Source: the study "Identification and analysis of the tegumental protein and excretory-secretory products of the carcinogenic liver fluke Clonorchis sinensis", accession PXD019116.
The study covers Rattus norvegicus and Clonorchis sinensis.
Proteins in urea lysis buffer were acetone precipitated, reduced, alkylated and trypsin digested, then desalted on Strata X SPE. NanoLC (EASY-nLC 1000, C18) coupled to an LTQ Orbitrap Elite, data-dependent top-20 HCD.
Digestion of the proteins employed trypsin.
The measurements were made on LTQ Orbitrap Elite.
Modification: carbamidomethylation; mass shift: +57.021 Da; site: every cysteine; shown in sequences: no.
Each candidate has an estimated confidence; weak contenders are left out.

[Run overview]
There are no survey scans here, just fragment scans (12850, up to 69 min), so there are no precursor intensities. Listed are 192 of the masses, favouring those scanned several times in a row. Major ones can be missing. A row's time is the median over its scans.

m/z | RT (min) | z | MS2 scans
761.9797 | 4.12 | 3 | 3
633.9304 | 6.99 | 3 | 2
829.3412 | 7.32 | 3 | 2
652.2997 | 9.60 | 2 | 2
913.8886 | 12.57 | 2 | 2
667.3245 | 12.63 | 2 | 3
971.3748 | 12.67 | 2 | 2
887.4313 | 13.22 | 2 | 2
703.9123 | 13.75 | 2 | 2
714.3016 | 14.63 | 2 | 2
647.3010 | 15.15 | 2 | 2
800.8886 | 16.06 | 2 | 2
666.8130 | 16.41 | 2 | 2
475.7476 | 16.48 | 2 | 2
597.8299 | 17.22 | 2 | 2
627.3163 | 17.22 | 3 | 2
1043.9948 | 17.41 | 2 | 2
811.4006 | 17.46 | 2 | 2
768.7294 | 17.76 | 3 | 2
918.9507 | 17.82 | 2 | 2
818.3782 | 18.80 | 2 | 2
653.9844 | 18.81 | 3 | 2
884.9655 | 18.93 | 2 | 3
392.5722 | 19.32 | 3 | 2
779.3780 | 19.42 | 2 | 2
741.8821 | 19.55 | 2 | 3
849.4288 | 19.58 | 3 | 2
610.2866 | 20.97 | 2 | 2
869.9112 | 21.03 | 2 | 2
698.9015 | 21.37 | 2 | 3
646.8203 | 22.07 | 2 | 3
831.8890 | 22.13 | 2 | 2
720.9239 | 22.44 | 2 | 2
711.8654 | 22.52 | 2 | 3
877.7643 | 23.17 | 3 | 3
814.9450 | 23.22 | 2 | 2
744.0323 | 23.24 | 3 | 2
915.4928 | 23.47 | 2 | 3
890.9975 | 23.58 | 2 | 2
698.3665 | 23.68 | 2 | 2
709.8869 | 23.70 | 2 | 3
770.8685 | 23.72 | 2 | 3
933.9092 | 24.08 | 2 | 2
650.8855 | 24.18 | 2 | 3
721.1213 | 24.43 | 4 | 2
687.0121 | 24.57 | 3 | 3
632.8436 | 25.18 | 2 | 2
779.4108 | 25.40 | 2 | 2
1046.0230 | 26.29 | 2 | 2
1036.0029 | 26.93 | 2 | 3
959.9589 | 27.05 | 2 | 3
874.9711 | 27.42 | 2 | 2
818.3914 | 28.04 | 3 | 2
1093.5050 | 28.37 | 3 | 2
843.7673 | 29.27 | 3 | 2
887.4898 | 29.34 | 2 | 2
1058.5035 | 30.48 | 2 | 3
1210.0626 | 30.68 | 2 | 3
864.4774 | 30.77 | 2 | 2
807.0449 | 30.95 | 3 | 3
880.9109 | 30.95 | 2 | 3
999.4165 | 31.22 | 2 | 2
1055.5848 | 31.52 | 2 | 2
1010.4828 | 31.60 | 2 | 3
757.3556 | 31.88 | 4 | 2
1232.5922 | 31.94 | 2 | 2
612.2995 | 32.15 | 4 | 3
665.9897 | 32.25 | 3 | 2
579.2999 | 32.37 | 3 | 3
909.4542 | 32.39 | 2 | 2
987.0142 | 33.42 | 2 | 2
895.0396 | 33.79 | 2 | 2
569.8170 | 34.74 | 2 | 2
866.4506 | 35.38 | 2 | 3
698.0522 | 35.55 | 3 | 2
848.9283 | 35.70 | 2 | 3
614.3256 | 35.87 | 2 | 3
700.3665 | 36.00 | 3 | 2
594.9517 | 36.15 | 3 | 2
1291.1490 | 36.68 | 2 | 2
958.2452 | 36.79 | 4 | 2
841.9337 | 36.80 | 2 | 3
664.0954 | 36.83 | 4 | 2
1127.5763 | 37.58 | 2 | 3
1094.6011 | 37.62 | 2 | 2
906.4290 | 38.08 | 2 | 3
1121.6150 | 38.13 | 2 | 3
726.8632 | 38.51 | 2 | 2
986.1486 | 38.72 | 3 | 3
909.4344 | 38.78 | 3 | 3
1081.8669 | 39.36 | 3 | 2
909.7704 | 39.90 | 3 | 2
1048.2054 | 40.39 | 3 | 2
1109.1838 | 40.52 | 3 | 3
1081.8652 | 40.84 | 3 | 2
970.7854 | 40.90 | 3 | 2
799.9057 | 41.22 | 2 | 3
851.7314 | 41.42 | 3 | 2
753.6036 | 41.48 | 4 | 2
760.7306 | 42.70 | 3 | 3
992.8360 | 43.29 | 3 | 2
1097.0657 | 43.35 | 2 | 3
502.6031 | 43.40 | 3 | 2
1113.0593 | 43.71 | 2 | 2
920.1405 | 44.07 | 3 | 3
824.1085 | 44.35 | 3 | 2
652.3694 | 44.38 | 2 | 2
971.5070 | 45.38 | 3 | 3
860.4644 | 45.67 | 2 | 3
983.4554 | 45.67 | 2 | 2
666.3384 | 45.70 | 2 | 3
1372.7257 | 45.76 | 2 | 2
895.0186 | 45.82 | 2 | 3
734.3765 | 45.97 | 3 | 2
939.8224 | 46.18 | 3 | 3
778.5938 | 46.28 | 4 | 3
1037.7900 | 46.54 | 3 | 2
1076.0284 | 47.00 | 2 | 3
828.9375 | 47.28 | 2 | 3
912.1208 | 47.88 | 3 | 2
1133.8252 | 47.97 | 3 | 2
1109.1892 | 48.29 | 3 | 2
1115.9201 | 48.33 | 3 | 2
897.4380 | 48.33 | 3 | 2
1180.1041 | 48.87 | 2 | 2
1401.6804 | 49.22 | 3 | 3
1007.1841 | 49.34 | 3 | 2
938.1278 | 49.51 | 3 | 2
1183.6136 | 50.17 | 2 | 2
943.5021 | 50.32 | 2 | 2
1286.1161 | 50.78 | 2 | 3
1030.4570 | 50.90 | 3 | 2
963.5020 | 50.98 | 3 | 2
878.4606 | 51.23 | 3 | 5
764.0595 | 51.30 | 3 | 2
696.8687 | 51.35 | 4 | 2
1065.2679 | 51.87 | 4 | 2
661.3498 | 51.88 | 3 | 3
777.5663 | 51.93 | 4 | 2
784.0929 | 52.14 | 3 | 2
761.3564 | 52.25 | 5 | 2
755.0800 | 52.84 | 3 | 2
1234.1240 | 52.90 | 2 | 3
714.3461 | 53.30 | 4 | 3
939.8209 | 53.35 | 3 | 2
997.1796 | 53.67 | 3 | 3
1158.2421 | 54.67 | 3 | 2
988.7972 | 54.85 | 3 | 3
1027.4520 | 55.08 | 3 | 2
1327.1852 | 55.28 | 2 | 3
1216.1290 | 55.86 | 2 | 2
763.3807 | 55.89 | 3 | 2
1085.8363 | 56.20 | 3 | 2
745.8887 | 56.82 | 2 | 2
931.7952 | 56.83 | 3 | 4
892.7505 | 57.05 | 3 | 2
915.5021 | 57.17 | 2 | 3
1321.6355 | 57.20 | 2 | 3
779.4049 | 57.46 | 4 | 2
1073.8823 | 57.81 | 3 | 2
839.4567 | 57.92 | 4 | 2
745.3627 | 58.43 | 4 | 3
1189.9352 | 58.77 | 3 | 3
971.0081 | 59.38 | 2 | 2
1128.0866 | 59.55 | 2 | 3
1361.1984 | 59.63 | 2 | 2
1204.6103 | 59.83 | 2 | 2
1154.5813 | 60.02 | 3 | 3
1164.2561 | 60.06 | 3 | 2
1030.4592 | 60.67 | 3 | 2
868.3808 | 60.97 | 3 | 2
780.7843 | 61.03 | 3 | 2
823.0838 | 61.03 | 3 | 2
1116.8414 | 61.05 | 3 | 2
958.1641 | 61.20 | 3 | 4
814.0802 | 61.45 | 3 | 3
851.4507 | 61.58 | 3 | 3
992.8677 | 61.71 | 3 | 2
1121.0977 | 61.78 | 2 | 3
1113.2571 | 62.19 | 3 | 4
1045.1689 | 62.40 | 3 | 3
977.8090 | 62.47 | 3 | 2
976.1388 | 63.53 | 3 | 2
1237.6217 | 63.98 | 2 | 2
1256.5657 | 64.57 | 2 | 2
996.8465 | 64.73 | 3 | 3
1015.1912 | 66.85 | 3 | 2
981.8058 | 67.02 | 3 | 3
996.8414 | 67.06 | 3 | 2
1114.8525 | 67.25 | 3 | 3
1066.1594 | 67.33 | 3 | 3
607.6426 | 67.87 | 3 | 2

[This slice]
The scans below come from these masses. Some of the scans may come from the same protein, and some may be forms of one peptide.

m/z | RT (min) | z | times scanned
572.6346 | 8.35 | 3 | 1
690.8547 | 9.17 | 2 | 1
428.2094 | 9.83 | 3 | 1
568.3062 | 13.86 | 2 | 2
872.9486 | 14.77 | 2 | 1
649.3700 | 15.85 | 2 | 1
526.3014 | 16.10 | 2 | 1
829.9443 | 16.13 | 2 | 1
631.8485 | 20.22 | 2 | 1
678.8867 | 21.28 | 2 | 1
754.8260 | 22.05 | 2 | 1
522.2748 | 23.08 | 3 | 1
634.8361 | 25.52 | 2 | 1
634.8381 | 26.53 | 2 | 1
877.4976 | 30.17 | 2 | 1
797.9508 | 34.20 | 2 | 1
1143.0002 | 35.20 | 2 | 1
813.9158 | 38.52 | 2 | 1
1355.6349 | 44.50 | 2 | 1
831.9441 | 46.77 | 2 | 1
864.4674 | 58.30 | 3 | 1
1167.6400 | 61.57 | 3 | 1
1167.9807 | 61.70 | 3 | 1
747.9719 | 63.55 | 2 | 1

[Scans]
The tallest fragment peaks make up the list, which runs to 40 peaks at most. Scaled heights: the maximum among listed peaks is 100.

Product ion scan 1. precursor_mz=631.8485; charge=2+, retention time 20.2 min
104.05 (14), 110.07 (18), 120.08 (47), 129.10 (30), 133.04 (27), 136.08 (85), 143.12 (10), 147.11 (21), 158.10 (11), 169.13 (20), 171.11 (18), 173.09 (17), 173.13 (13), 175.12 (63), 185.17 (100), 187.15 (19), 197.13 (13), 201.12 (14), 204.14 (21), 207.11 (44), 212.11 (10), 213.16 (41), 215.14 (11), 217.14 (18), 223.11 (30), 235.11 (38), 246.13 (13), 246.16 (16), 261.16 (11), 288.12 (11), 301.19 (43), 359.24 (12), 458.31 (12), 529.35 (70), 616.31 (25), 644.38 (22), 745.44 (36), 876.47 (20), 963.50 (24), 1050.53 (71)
Proposed peptides:
- VLSSMTDAVLAR | 0.99
From: Ornithine transcarbamylase, mitochondrial (Otc, P00481, Rattus norvegicus)
Identified fragments:
185.17: a2
1050.53: y10
529.35: y5
175.12: y1
213.16: b2
963.50: y9
644.38: y6
876.47: y8
171.11: int AV
246.16: y2
104.05: immonium M
201.12: int LS
173.13: int LS-CO
359.24: y3
458.31: y4
158.10: y1-NH3
143.12: int AV-CO

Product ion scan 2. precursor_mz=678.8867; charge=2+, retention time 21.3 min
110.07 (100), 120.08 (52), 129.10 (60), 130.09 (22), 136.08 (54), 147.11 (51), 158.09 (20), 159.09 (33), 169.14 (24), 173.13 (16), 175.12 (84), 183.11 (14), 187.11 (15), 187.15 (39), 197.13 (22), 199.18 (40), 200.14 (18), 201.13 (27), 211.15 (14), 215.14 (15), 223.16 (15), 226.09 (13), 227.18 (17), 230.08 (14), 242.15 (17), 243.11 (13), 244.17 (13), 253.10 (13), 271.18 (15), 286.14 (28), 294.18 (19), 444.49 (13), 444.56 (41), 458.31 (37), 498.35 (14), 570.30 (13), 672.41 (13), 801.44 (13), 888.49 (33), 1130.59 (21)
Proposed peptides:
- LINQSEVDAVIR | 0.99
From: 20S proteasome subunit alpha 3 (CLF_106960, G7YQA6)
Identified fragments:
175.12: y1
199.18: a2
458.31: y4
888.49: y8
286.14: int VDA
1130.59: y10
158.09: y1-NH3
227.18: b2
271.18: y2-NH3
672.41: y6

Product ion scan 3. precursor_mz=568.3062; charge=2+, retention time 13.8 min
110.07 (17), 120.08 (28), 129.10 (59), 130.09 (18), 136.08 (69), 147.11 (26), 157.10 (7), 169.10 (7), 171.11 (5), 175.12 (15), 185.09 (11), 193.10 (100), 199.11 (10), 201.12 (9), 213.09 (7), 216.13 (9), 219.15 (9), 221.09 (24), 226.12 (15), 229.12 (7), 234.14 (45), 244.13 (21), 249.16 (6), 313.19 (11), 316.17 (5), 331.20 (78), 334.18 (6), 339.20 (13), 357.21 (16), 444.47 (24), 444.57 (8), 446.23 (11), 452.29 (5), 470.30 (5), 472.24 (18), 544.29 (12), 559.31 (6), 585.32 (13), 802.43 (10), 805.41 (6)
Proposed peptides:
- GYLDKLDPSK | 0.99
From: ATP synthase subunit alpha, mitochondrial (CSKR_103416, A0A3R7C7M8)
Identified fragments:
193.10: a2
331.20: y3
136.08: immonium Y
129.10: y1-H2O
234.14: y2
147.11: y1
221.09: b2
244.13: int DK
130.09: y1-NH3
472.24: int DKLD
357.21: int LDK
185.09: int PS
313.19: y3-H2O
446.23: y4
802.43: y7
201.12: int LD-CO
216.13: y2-H2O
157.10: int PS-CO
213.09: int DP
229.12: int LD
559.31: y5
805.41: b7
470.30: int LDKL
316.17: b3-H2O

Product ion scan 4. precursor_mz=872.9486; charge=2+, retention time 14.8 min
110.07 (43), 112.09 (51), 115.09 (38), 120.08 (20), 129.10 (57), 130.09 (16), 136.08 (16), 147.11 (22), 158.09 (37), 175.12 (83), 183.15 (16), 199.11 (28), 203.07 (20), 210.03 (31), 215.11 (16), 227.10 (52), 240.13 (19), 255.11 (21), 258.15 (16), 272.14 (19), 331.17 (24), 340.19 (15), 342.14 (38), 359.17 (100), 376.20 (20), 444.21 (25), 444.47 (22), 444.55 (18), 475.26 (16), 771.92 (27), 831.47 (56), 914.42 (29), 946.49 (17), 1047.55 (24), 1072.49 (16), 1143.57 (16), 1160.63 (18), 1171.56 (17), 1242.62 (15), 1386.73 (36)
Proposed peptides:
- SDRPELTDASVVVSGGR | 0.99
From: Electron transfer flavoprotein subunit alpha (CSKR_103079, A0A3R7FMX7)
Identified fragments:
359.17: b3
175.12: y1
831.47: y9
227.10: int PE
112.09: immonium R-NH3
342.14: b3-NH3
158.09: y1-NH3
1386.73: y14
914.42: b8
199.11: int PE-CO
771.92: y15 2+
331.17: a3
1047.55: y11
376.20: y4
203.07: b2
240.13: int ASV-H2O
272.14: y3-NH3
1160.63: y12
1171.56: b11
946.49: y10
1072.49: b10
1143.57: a11
258.15: int ASV
475.26: y5
215.11: y2-NH3
340.19: int PEL

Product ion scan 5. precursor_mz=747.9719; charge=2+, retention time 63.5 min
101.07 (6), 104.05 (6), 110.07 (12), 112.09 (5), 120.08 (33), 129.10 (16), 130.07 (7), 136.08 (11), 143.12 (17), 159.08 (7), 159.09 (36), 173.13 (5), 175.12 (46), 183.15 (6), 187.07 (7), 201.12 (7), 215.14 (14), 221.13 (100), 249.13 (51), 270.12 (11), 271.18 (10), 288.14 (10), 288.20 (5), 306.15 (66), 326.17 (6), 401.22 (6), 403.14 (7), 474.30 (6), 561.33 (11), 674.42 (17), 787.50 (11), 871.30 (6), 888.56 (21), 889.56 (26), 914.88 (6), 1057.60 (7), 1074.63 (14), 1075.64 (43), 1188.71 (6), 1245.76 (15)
Proposed peptides: no peptide assigned

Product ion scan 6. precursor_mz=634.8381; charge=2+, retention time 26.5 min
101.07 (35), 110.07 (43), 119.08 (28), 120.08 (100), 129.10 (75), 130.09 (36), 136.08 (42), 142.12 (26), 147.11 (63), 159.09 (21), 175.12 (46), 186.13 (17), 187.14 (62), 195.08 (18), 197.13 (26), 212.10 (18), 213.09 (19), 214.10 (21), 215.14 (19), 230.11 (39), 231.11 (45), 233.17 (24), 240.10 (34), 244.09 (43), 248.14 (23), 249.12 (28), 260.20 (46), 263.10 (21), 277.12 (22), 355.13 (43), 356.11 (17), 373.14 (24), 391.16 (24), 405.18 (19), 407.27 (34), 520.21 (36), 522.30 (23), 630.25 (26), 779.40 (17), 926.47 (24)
Proposed peptides:
- ITQFEQDFLK | 0.99
From: ATP synthase subunit alpha, mitochondrial (CSKR_103416, A0A3R7C7M8)
Identified fragments:
120.08: immonium F
129.10: y1-H2O
147.11: y1
187.14: a2
260.20: y2
355.13: int EQD-H2O
130.09: y1-NH3
520.21: int FEQD
101.07: immonium Q
407.27: y3
197.13: b2-H2O
391.16: int QDF
926.47: y7
373.14: int EQD
522.30: y4
405.18: int QFE
215.14: b2
779.40: y6

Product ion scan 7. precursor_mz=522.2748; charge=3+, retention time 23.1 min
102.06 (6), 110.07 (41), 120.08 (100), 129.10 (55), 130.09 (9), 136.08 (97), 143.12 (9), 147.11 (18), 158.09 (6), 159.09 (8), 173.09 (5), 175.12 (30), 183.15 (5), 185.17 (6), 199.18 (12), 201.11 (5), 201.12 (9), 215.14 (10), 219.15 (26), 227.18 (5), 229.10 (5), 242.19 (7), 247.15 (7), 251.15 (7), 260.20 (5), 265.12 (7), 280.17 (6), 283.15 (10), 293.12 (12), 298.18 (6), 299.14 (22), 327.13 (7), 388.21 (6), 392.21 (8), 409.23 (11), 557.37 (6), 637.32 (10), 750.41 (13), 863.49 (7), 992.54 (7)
Proposed peptides:
- VFYYEILNNPHR | 0.99
From: Tyrosine 3-monooxygenase/tryptophan 5-monooxygenase activation protein (CLF_102397, G7Y7U4)
Identified fragments:
120.08: immonium F
136.08: immonium Y
110.07: immonium H
175.12: y1
219.15: a2
299.14: int YY-CO
750.41: y6
293.12: int YE
199.18: int IL-CO
409.23: y3
637.32: y5
392.21: y3-NH3
327.13: int YY
265.12: int YE-CO
247.15: b2
863.49: y7
992.54: y8
102.06: immonium E
158.09: y1-NH3
227.18: int IL

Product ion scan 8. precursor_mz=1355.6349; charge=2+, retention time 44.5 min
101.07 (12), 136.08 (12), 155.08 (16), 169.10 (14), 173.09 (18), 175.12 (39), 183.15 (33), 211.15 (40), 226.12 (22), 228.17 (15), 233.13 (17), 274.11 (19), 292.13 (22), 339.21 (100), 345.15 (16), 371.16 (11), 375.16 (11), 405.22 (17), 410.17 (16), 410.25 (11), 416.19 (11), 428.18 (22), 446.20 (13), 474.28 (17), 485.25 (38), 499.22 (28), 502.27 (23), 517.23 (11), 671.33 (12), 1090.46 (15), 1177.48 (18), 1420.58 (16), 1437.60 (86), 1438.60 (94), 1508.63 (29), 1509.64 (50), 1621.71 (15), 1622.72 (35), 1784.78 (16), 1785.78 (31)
Proposed peptides:
- ATASDAAPLQYLAPYSGCAMGEYFR | 0.99
From: ATP synthase subunit alpha, mitochondrial (CSKR_103416, A0A3R7C7M8)
Identified fragments:
339.21: int PLQ
1438.60: y12 13C
1437.60: y12
1509.64: y13 13C
175.12: y1
485.25: y3
1785.78: y15 13C
1508.63: y13
499.22: b6-H2O
502.27: int PLQY
428.18: b5-H2O
226.12: b3-H2O
274.11: int ASD
173.09: b2
1177.48: y10
1784.78: y15
1420.58: y12-NH3
155.08: b2-H2O
1090.46: y9
1621.71: y14
446.20: b5
101.07: immonium Q
671.33: y5
136.08: immonium Y
410.25: int APLQ
375.16: int TASD
517.23: b6

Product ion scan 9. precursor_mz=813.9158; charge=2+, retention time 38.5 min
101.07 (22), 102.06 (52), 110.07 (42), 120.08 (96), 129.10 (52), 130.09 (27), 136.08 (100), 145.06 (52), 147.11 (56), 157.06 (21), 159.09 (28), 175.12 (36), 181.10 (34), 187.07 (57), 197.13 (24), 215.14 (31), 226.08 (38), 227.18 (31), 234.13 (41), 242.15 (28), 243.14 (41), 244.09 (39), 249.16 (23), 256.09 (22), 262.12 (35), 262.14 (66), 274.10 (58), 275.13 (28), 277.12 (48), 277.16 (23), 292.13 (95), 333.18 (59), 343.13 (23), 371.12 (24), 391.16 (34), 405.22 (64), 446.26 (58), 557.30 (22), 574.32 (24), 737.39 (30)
Proposed peptides:
- SGENFELLYQLADK | 0.99
From: Electron transfer flavoprotein subunit alpha (CSKR_103079, A0A3R7FMX7)
Identified fragments:
136.08: immonium Y
120.08: immonium F
292.13: int YQ
262.14: y2
405.22: int LYQ
333.18: y3
274.10: b3
446.26: y4
187.07: int GE
147.11: y1
102.06: immonium E
129.10: y1-H2O
145.06: b2
277.12: int FE
243.14: int EL
234.13: int NF-CO
244.09: int EN
226.08: int EN-H2O
262.12: int NF
391.16: int ENF
215.14: int EL-CO
227.18: int LL
737.39: y6
242.15: int QL
130.09: y1-NH3
371.12: b4-NH3
574.32: y5
249.16: int LY-CO
277.16: int LY
101.07: immonium Q
256.09: b3-H2O
557.30: y5-NH3

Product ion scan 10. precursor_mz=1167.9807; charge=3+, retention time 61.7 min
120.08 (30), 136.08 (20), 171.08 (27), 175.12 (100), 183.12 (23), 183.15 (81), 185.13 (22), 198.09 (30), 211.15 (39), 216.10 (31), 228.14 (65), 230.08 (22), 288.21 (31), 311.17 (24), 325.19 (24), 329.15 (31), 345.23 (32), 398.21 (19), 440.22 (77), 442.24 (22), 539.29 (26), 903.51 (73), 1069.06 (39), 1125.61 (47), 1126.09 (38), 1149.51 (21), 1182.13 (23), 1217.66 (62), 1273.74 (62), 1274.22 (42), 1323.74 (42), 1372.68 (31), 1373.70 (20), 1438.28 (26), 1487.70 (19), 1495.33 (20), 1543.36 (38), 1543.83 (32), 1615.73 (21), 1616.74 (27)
Proposed peptides:
- LNTSPINDVIAILSEDTFQRPIYAGNAVVTLR selected as M+1 | 0.90
From: Electron transfer flavoprotein subunit alpha (CSKR_103079, A0A3R7FMX7)
Identified fragments:
175.12: y1
183.15: int PI-CO
440.22: int PIND
903.51: y16 2+
228.14: b2
1273.74: y12
1217.66: y22 2+
1125.61: y20 2+
1323.74: y24 2+
1274.22: y23 2+
1069.06: y19 2+
211.15: int PI
1543.36: y28 2+
216.10: int NT
329.15: int NDV
288.21: y2
198.09: int NT-H2O
120.08: immonium F
1438.28: y26 2+
539.29: int PINDV
311.17: b3-H2O
325.19: int PIN
1182.13: y21 2+
230.08: int ND
185.13: int IA
136.08: immonium Y
398.21: b4-H2O

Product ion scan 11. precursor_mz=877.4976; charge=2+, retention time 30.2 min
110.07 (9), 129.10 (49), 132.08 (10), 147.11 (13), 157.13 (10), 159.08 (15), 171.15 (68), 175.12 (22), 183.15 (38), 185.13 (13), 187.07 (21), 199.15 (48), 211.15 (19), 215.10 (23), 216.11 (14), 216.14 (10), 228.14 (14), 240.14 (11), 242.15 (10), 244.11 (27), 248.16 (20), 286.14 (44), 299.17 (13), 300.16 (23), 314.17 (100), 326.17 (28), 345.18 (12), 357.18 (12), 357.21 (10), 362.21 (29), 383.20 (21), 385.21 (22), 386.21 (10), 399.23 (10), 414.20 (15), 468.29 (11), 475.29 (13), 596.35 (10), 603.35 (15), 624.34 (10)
Proposed peptides:
- VVDALGTPIDGLGAINTK | 0.90
From: ATP synthase subunit alpha, mitochondrial (CSKR_103416, A0A3R7C7M8)
Identified fragments:
314.17: b3
171.15: a2
129.10: y1-H2O
199.15: b2
286.14: int VDA
362.21: y3
326.17: int PID
300.16: int DAL
385.21: b4
383.20: int PIDG
248.16: y2
603.35: y6
228.14: int GLG
147.11: y1
299.17: int AIN
475.29: y4
345.18: y3-NH3
357.18: int DALG
242.15: int ALG
399.23: int VDAL

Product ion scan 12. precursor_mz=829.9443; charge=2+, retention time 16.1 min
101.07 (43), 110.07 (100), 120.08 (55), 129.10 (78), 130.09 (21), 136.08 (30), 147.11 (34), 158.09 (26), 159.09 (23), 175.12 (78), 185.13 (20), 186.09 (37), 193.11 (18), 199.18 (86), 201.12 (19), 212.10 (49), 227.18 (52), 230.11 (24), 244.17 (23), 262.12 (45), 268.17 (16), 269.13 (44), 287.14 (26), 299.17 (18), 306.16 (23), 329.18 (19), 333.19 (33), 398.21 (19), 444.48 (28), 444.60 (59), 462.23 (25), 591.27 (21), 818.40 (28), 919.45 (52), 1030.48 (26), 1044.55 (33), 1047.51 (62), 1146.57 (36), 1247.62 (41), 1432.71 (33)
Proposed peptides:
- ILGQTVQTNLEETGR | 0.99
From: ATP synthase subunit alpha, mitochondrial (CSKR_103416, A0A3R7C7M8)
Identified fragments:
199.18: a2
175.12: y1
1047.51: y9
227.18: b2
919.45: y8
269.13: int GQT-H2O
101.07: immonium Q
1247.62: y11
1146.57: y10
333.19: y3
1432.71: y13
818.40: y7
287.14: int GQT
1030.48: y9-NH3
158.09: y1-NH3
462.23: y4
591.27: y5
329.18: int QTV
299.17: int LGQ

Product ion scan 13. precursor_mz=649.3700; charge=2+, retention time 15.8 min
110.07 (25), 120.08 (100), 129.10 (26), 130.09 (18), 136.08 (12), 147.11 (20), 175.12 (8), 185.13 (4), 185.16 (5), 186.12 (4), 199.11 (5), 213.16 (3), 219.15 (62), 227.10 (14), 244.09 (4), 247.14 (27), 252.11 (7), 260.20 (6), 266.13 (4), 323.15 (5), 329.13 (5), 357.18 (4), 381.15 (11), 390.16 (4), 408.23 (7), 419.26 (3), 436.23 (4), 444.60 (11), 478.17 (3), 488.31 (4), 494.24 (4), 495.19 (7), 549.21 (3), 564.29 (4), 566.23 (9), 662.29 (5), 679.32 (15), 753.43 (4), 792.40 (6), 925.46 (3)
Proposed peptides:
- FVLANHQDLLK | 0.99
From: ATP synthase subunit alpha, mitochondrial (CSKR_103416, A0A3R7C7M8)
Identified fragments:
120.08: immonium F
219.15: a2
247.14: b2
129.10: y1-H2O
110.07: immonium H
147.11: y1
130.09: y1-NH3
381.15: int HQD
252.11: int NH
495.19: int NHQD
260.20: y2
323.15: int ANH
185.16: int VL-CO
244.09: int QD
266.13: int HQ
436.23: int LANH
357.18: int QDL
494.24: int HQDL
753.43: y6
488.31: y4
185.13: int LA
213.16: int VL
925.46: b8

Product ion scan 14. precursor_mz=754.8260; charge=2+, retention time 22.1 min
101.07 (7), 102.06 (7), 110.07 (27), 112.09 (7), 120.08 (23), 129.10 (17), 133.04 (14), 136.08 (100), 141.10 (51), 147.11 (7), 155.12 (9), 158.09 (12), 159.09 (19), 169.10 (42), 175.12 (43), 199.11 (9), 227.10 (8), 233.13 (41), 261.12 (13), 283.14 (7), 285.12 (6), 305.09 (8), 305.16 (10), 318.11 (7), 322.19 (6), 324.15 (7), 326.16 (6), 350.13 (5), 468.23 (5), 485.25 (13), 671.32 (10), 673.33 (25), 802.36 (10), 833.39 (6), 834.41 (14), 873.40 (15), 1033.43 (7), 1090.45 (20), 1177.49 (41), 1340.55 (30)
Against scan 8, this peptide measures about 1201.62 Da lighter. Recurring here: that scan's y1, y3, y5, y9 and y10.
Proposed peptides:
- APYSGCAMGEYFR | 0.99
From: ATP synthase subunit alpha, mitochondrial (CSKR_103416, A0A3R7C7M8)
Identified fragments:
136.08: immonium Y
141.10: a2
175.12: y1
169.10: b2
1177.49: y10
233.13: int PY-CO
1340.55: y11
120.08: immonium F
1090.45: y9
873.40: y7
133.04: immonium C(cam)
261.12: int PY
485.25: y3
158.09: y1-NH3
671.32: y5
305.16: y2-NH3
802.36: y6
305.09: int SGC
112.09: immonium R-NH3
1033.43: y8
318.11: int MGE
102.06: immonium E
322.19: y2
350.13: int GEY
468.23: y3-NH3

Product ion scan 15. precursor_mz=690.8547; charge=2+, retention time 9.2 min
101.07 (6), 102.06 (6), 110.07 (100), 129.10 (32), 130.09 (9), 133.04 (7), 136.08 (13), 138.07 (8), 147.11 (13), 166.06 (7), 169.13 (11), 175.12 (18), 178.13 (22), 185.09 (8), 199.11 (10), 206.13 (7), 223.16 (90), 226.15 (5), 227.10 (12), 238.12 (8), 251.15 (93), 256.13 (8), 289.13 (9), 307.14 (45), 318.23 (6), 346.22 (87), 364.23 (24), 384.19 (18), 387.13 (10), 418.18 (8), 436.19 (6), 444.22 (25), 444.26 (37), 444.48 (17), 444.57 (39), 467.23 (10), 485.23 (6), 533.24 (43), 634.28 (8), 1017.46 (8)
Proposed peptides:
- HLIPSAQTPECK | 0.99
From: Tyrosine 3-monooxygenase/tryptophan 5-monooxygenase activation protein (CLF_102397, G7Y7U4)
Identified fragments:
110.07: immonium H
251.15: b2
223.16: a2
346.22: b3-H2O
307.14: y2
533.24: y4
129.10: y1-H2O
364.23: b3
384.19: int PSAQ
147.11: y1
227.10: int PE
387.13: int PEC
199.11: int TP
289.13: y2-H2O
130.09: y1-NH3
256.13: int PSA
1017.46: y9
185.09: int PS
634.28: y5
238.12: int PSA-H2O
418.18: y3-H2O
133.04: immonium C(cam)
101.07: immonium Q
485.23: int PSAQT
102.06: immonium E
436.19: y3

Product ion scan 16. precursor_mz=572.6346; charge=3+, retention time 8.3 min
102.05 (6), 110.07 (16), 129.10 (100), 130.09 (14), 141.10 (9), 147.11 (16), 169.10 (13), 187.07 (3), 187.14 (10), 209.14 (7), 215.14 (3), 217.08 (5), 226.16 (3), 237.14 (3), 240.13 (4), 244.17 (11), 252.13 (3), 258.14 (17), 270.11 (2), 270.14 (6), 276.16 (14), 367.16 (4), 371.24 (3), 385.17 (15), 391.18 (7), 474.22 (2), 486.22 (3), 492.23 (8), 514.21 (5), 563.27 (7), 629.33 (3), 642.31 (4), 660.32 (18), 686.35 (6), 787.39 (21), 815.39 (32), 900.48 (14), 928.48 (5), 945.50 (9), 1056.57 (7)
Proposed peptides:
- TIREEGELKPATDEK | 0.99
From: ATP synthase subunit alpha, mitochondrial (CSKR_103416, A0A3R7C7M8)
Identified fragments:
129.10: y1-H2O
815.39: b7
787.39: a7
660.32: y6
258.14: y2-H2O
147.11: y1
385.17: int PATD
276.16: y2
900.48: a8
130.09: y1-NH3
169.10: int PA
187.14: a2
141.10: int PA-CO
492.23: y4
391.18: y3
563.27: y5
1056.57: b9
270.14: int PAT
686.35: b6
102.05: immonium E
928.48: b8
217.08: int TD
514.21: int PATDE
642.31: y6-H2O
226.16: int KP
629.33: b5
371.24: b3
187.07: int EG
215.14: b2
252.13: int PAT-H2O
474.22: y4-H2O

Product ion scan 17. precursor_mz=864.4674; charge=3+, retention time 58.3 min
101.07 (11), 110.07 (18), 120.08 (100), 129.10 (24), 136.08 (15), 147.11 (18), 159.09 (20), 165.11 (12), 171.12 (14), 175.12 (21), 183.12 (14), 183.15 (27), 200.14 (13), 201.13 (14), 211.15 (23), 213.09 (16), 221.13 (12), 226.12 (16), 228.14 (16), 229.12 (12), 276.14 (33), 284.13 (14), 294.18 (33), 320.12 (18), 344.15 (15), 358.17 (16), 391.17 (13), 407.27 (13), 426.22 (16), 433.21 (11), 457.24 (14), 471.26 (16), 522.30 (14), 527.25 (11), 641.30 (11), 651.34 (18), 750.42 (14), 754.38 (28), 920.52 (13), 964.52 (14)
Proposed peptides:
- INKDPDAPIFQVADFGLVEDLFK | 0.99
From: Electron transfer flavoprotein subunit alpha (CSKR_103079, A0A3R7FMX7)
Identified fragments:
120.08: immonium F
276.14: int FQ
294.18: y2
754.38: b7
183.15: int PI-CO
129.10: y1-H2O
211.15: int PI
320.12: int DFG
651.34: y5
147.11: y1
426.22: b8 2+
471.26: b4
228.14: b2
358.17: int NKD
213.09: int DP
344.15: int VED
750.42: y6
284.13: int PDA
522.30: y4
171.12: int VA
964.52: b9
201.13: int VE-CO
407.27: y3
200.14: a2
920.52: y8
391.17: int ADFG
229.12: int VE
101.07: immonium Q
433.21: int VADF

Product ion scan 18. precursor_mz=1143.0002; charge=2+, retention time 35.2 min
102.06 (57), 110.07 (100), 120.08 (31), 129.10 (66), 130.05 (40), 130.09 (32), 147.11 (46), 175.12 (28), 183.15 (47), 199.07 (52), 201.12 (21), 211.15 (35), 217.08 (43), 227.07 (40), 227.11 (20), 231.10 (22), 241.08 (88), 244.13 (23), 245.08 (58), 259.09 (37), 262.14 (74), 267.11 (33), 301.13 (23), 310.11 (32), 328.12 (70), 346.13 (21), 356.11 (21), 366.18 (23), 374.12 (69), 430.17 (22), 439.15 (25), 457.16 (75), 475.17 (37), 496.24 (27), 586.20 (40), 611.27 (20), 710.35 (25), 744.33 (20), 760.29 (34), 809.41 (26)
Proposed peptides:
- [Acetyl]-SEDTEIDTNYHEVVDSFDK | 0.99
From: RNA helicase (CSKR_111610, A0A8T1MFE6)
Identified fragments:
110.07: immonium H
241.08: b2-H2O
457.16: b4-H2O
262.14: y2
374.12: b3
129.10: y1-H2O
245.08: int ED
102.06: a1
199.07: int DT-H2O
147.11: y1
217.08: int DT
586.20: b5-H2O
130.05: b1
227.07: int ED-H2O
475.17: b4
259.09: b2
267.11: int HE
130.09: y1-NH3
120.08: immonium F
496.24: y4
809.41: y7
710.35: y6
366.18: int HEV
244.13: y2-H2O
301.13: int YH
231.10: a2
430.17: int YHE
356.11: b3-H2O
346.13: a3
611.27: y5

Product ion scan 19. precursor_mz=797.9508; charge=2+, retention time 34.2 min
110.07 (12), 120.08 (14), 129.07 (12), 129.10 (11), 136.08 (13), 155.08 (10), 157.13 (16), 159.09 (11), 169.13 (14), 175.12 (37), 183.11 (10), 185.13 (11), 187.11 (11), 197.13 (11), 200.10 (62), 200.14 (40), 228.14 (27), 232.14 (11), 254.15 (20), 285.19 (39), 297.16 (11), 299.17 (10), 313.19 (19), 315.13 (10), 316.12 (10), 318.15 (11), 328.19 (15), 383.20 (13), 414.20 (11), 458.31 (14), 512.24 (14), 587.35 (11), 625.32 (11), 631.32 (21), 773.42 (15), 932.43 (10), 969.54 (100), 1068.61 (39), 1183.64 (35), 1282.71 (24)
Proposed peptides:
- AGAIVDVPVGEELLGR | 0.99
From: ATP synthase subunit alpha, mitochondrial (CSKR_103416, A0A3R7C7M8)
Identified fragments:
969.54: y9
200.10: b3
1068.61: y10
285.19: a4
175.12: y1
1183.64: y11
1282.71: y12
254.15: int PVG
313.19: b4
157.13: int AI-CO
328.19: int IVD
773.42: y7
169.13: int VP-CO
458.31: y4
512.24: int PVGEE
383.20: int PVGE
129.07: b2
232.14: y2
625.32: int PVGEEL
197.13: int VP
185.13: int AI
587.35: y5
316.12: int GEE

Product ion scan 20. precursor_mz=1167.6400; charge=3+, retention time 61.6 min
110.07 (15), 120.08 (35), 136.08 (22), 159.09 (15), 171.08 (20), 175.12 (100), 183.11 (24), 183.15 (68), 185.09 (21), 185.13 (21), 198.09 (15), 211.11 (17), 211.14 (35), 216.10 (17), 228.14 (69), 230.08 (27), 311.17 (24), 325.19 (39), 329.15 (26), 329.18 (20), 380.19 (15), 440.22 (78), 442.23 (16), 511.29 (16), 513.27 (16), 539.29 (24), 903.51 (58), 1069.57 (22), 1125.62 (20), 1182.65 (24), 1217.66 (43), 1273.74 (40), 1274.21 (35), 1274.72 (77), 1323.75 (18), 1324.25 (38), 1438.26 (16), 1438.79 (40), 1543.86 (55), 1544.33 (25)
Proposed peptides:
- LNTSPINDVIAILSEDTFQRPIYAGNAVVTLR | 0.90
From: Electron transfer flavoprotein subunit alpha (CSKR_103079, A0A3R7FMX7)
Identified fragments:
175.12: y1
440.22: int PIND
228.14: b2
183.15: int PI-CO
903.51: y16 2+
1217.66: y22 2+
1273.74: y12
325.19: int PIN
1324.25: y24 2+ 13C
120.08: immonium F
1274.21: y23 2+
211.14: int PI
230.08: int ND
329.15: int NDV
539.29: int PINDV
311.17: b3-H2O
136.08: immonium Y
185.09: int SP
185.13: int IA
329.18: b3
1323.75: y24 2+
216.10: int NT
211.11: b2-NH3
513.27: b5
442.23: int INDV
198.09: int NT-H2O

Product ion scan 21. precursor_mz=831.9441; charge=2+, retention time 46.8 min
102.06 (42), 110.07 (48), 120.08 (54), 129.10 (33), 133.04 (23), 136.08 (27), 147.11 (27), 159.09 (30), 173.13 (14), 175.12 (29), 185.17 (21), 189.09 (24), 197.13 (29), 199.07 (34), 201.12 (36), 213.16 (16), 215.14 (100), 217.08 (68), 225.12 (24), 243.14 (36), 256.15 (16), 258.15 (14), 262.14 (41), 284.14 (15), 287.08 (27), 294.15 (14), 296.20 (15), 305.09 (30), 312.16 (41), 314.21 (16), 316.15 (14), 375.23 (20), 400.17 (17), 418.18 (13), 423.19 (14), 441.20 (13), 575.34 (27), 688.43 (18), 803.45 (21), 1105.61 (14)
Proposed peptides:
- ELSEVCGSILSLLDK | 0.99
From: Tyrosine 3-monooxygenase/tryptophan 5-monooxygenase activation protein (CLF_102397, G7Y7U4)
Identified fragments:
215.14: a2
102.06: a1
312.16: b3-H2O
262.14: y2
243.14: b2
129.10: y1-H2O
305.09: int CGS
147.11: y1
287.08: int CGS-H2O
575.34: y5
225.12: b2-H2O
133.04: immonium C(cam)
375.23: y3
688.43: y6
314.21: int SIL
296.20: int SIL-H2O
258.15: int GSI
316.15: int SEV
1105.61: y10
418.18: int CGSI
441.20: b4-H2O

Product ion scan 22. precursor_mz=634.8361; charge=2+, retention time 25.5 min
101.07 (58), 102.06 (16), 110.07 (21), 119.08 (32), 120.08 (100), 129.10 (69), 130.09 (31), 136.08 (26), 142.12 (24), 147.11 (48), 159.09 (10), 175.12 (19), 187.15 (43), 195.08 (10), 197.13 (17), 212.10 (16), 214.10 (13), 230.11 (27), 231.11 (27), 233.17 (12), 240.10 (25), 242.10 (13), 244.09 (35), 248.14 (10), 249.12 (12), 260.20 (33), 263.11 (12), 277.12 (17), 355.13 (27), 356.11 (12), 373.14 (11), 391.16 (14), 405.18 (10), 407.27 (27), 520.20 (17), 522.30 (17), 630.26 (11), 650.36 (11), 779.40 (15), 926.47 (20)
Same precursor as scan 6. The peaks in common include that scan's y1, y2, y3, y4, y6 and y7.
Proposed peptides:
- ITQFEQDFLK | 0.99
From: ATP synthase subunit alpha, mitochondrial (CSKR_103416, A0A3R7C7M8)
Identified fragments:
120.08: immonium F
129.10: y1-H2O
101.07: immonium Q
147.11: y1
187.15: a2
260.20: y2
130.09: y1-NH3
407.27: y3
355.13: int EQD-H2O
926.47: y7
522.30: y4
197.13: b2-H2O
102.06: immonium E
779.40: y6
391.16: int QDF
373.14: int EQD
650.36: y5
405.18: int QFE

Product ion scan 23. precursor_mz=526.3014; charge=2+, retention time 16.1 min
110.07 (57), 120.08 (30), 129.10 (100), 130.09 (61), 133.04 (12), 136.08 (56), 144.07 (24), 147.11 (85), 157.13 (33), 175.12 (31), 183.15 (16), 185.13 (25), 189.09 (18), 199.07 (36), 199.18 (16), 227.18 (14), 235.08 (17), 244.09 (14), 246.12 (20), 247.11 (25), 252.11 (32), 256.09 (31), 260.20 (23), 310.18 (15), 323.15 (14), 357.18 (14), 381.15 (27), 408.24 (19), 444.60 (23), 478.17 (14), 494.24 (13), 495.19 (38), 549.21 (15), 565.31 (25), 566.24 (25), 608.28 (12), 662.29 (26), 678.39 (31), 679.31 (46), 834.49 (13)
Compared with scan 13, the neutral mass is about 246.14 Da lighter. Shared peaks include scan 13's y1 and y2. Moved by the same mass: scan 13's b8 to 679.31 (b6 here).
Proposed peptides:
- LANHQDLLK | 0.98
From: ATP synthase subunit alpha, mitochondrial (CSKR_103416, A0A3R7C7M8)
Identified fragments:
129.10: y1-H2O
147.11: y1
130.09: y1-NH3
110.07: immonium H
679.31: b6
495.19: int NHQD
157.13: a2
381.15: int HQD
662.29: b6-NH3
185.13: b2
260.20: y2
323.15: int ANH
357.18: int QDL

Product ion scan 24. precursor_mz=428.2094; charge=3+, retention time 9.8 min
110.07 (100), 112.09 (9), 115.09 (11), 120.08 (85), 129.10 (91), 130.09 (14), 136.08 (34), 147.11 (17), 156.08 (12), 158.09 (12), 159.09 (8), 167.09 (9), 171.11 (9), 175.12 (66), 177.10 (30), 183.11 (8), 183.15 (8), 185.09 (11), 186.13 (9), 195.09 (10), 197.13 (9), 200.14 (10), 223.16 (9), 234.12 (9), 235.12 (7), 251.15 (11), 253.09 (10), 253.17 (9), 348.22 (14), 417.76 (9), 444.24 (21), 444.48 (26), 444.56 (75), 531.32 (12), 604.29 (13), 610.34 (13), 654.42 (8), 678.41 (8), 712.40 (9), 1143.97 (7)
Proposed peptides: no reliable match

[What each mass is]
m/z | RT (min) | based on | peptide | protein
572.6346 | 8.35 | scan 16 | TIREEGELKPATDEK | ATP synthase subunit alpha, mitochondrial (A0A3R7C7M8)
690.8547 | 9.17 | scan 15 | HLIPSAQTPECK | Tyrosine 3-monooxygenase/tryptophan 5-monooxygenase activation protein (G7Y7U4)
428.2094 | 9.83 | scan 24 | no label | -
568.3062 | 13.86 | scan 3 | GYLDKLDPSK | ATP synthase subunit alpha, mitochondrial (A0A3R7C7M8)
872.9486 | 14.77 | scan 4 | SDRPELTDASVVVSGGR | Electron transfer flavoprotein subunit alpha (A0A3R7FMX7)
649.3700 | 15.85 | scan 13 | FVLANHQDLLK | ATP synthase subunit alpha, mitochondrial (A0A3R7C7M8)
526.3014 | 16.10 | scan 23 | LANHQDLLK | ATP synthase subunit alpha, mitochondrial (A0A3R7C7M8)
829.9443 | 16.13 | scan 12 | ILGQTVQTNLEETGR | ATP synthase subunit alpha, mitochondrial (A0A3R7C7M8)
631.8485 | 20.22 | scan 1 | VLSSMTDAVLAR | Otc
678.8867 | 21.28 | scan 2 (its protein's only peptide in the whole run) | LINQSEVDAVIR | 20S proteasome subunit alpha 3 (G7YQA6) (rests on one peptide)
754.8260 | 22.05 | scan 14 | APYSGCAMGEYFR | ATP synthase subunit alpha, mitochondrial (A0A3R7C7M8)
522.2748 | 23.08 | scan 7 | VFYYEILNNPHR | Tyrosine 3-monooxygenase/tryptophan 5-monooxygenase activation protein (G7Y7U4)
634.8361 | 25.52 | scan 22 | ITQFEQDFLK | ATP synthase subunit alpha, mitochondrial (A0A3R7C7M8)
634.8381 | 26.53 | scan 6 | ITQFEQDFLK | ATP synthase subunit alpha, mitochondrial (A0A3R7C7M8)
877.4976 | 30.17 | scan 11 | VVDALGTPIDGLGAINTK | ATP synthase subunit alpha, mitochondrial (A0A3R7C7M8)
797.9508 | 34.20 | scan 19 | AGAIVDVPVGEELLGR | ATP synthase subunit alpha, mitochondrial (A0A3R7C7M8)
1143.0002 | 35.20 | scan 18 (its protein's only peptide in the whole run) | [Acetyl]-SEDTEIDTNYHEVVDSFDK | RNA helicase (A0A8T1MFE6) (rests on one peptide)
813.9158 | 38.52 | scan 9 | SGENFELLYQLADK | Electron transfer flavoprotein subunit alpha (A0A3R7FMX7)
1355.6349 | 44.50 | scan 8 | ATASDAAPLQYLAPYSGCAMGEYFR | ATP synthase subunit alpha, mitochondrial (A0A3R7C7M8)
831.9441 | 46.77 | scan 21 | ELSEVCGSILSLLDK | Tyrosine 3-monooxygenase/tryptophan 5-monooxygenase activation protein (G7Y7U4)
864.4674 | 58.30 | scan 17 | INKDPDAPIFQVADFGLVEDLFK | Electron transfer flavoprotein subunit alpha (A0A3R7FMX7)
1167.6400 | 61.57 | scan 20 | LNTSPINDVIAILSEDTFQRPIYAGNAVVTLR | Electron transfer flavoprotein subunit alpha (A0A3R7FMX7)
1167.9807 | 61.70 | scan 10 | LNTSPINDVIAILSEDTFQRPIYAGNAVVTLR selected as M+1 | Electron transfer flavoprotein subunit alpha (A0A3R7FMX7)
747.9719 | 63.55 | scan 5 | no label | -

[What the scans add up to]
- Scans 3, 6, 8, 11, 12, 13, 14, 16, 19, 22 and 23: 10 peptides of ATP synthase subunit alpha, mitochondrial (CSKR_103416, A0A3R7C7M8). These scans cover residues 292-306, 367-400, 510-534 and 727-772 of its 930 residues.
- Scans 4, 9, 10, 17 and 20: 4 peptides of Electron transfer flavoprotein subunit alpha (CSKR_103079, A0A3R7FMX7). These scans cover residues 126-157, 214-230, 234-247 and 306-328 of its 337 residues.
- Scans 7, 15 and 21: 3 peptides of Tyrosine 3-monooxygenase/tryptophan 5-monooxygenase activation protein (CLF_102397, G7Y7U4). These scans cover residues 69-95 and 156-167 of its 1082 residues.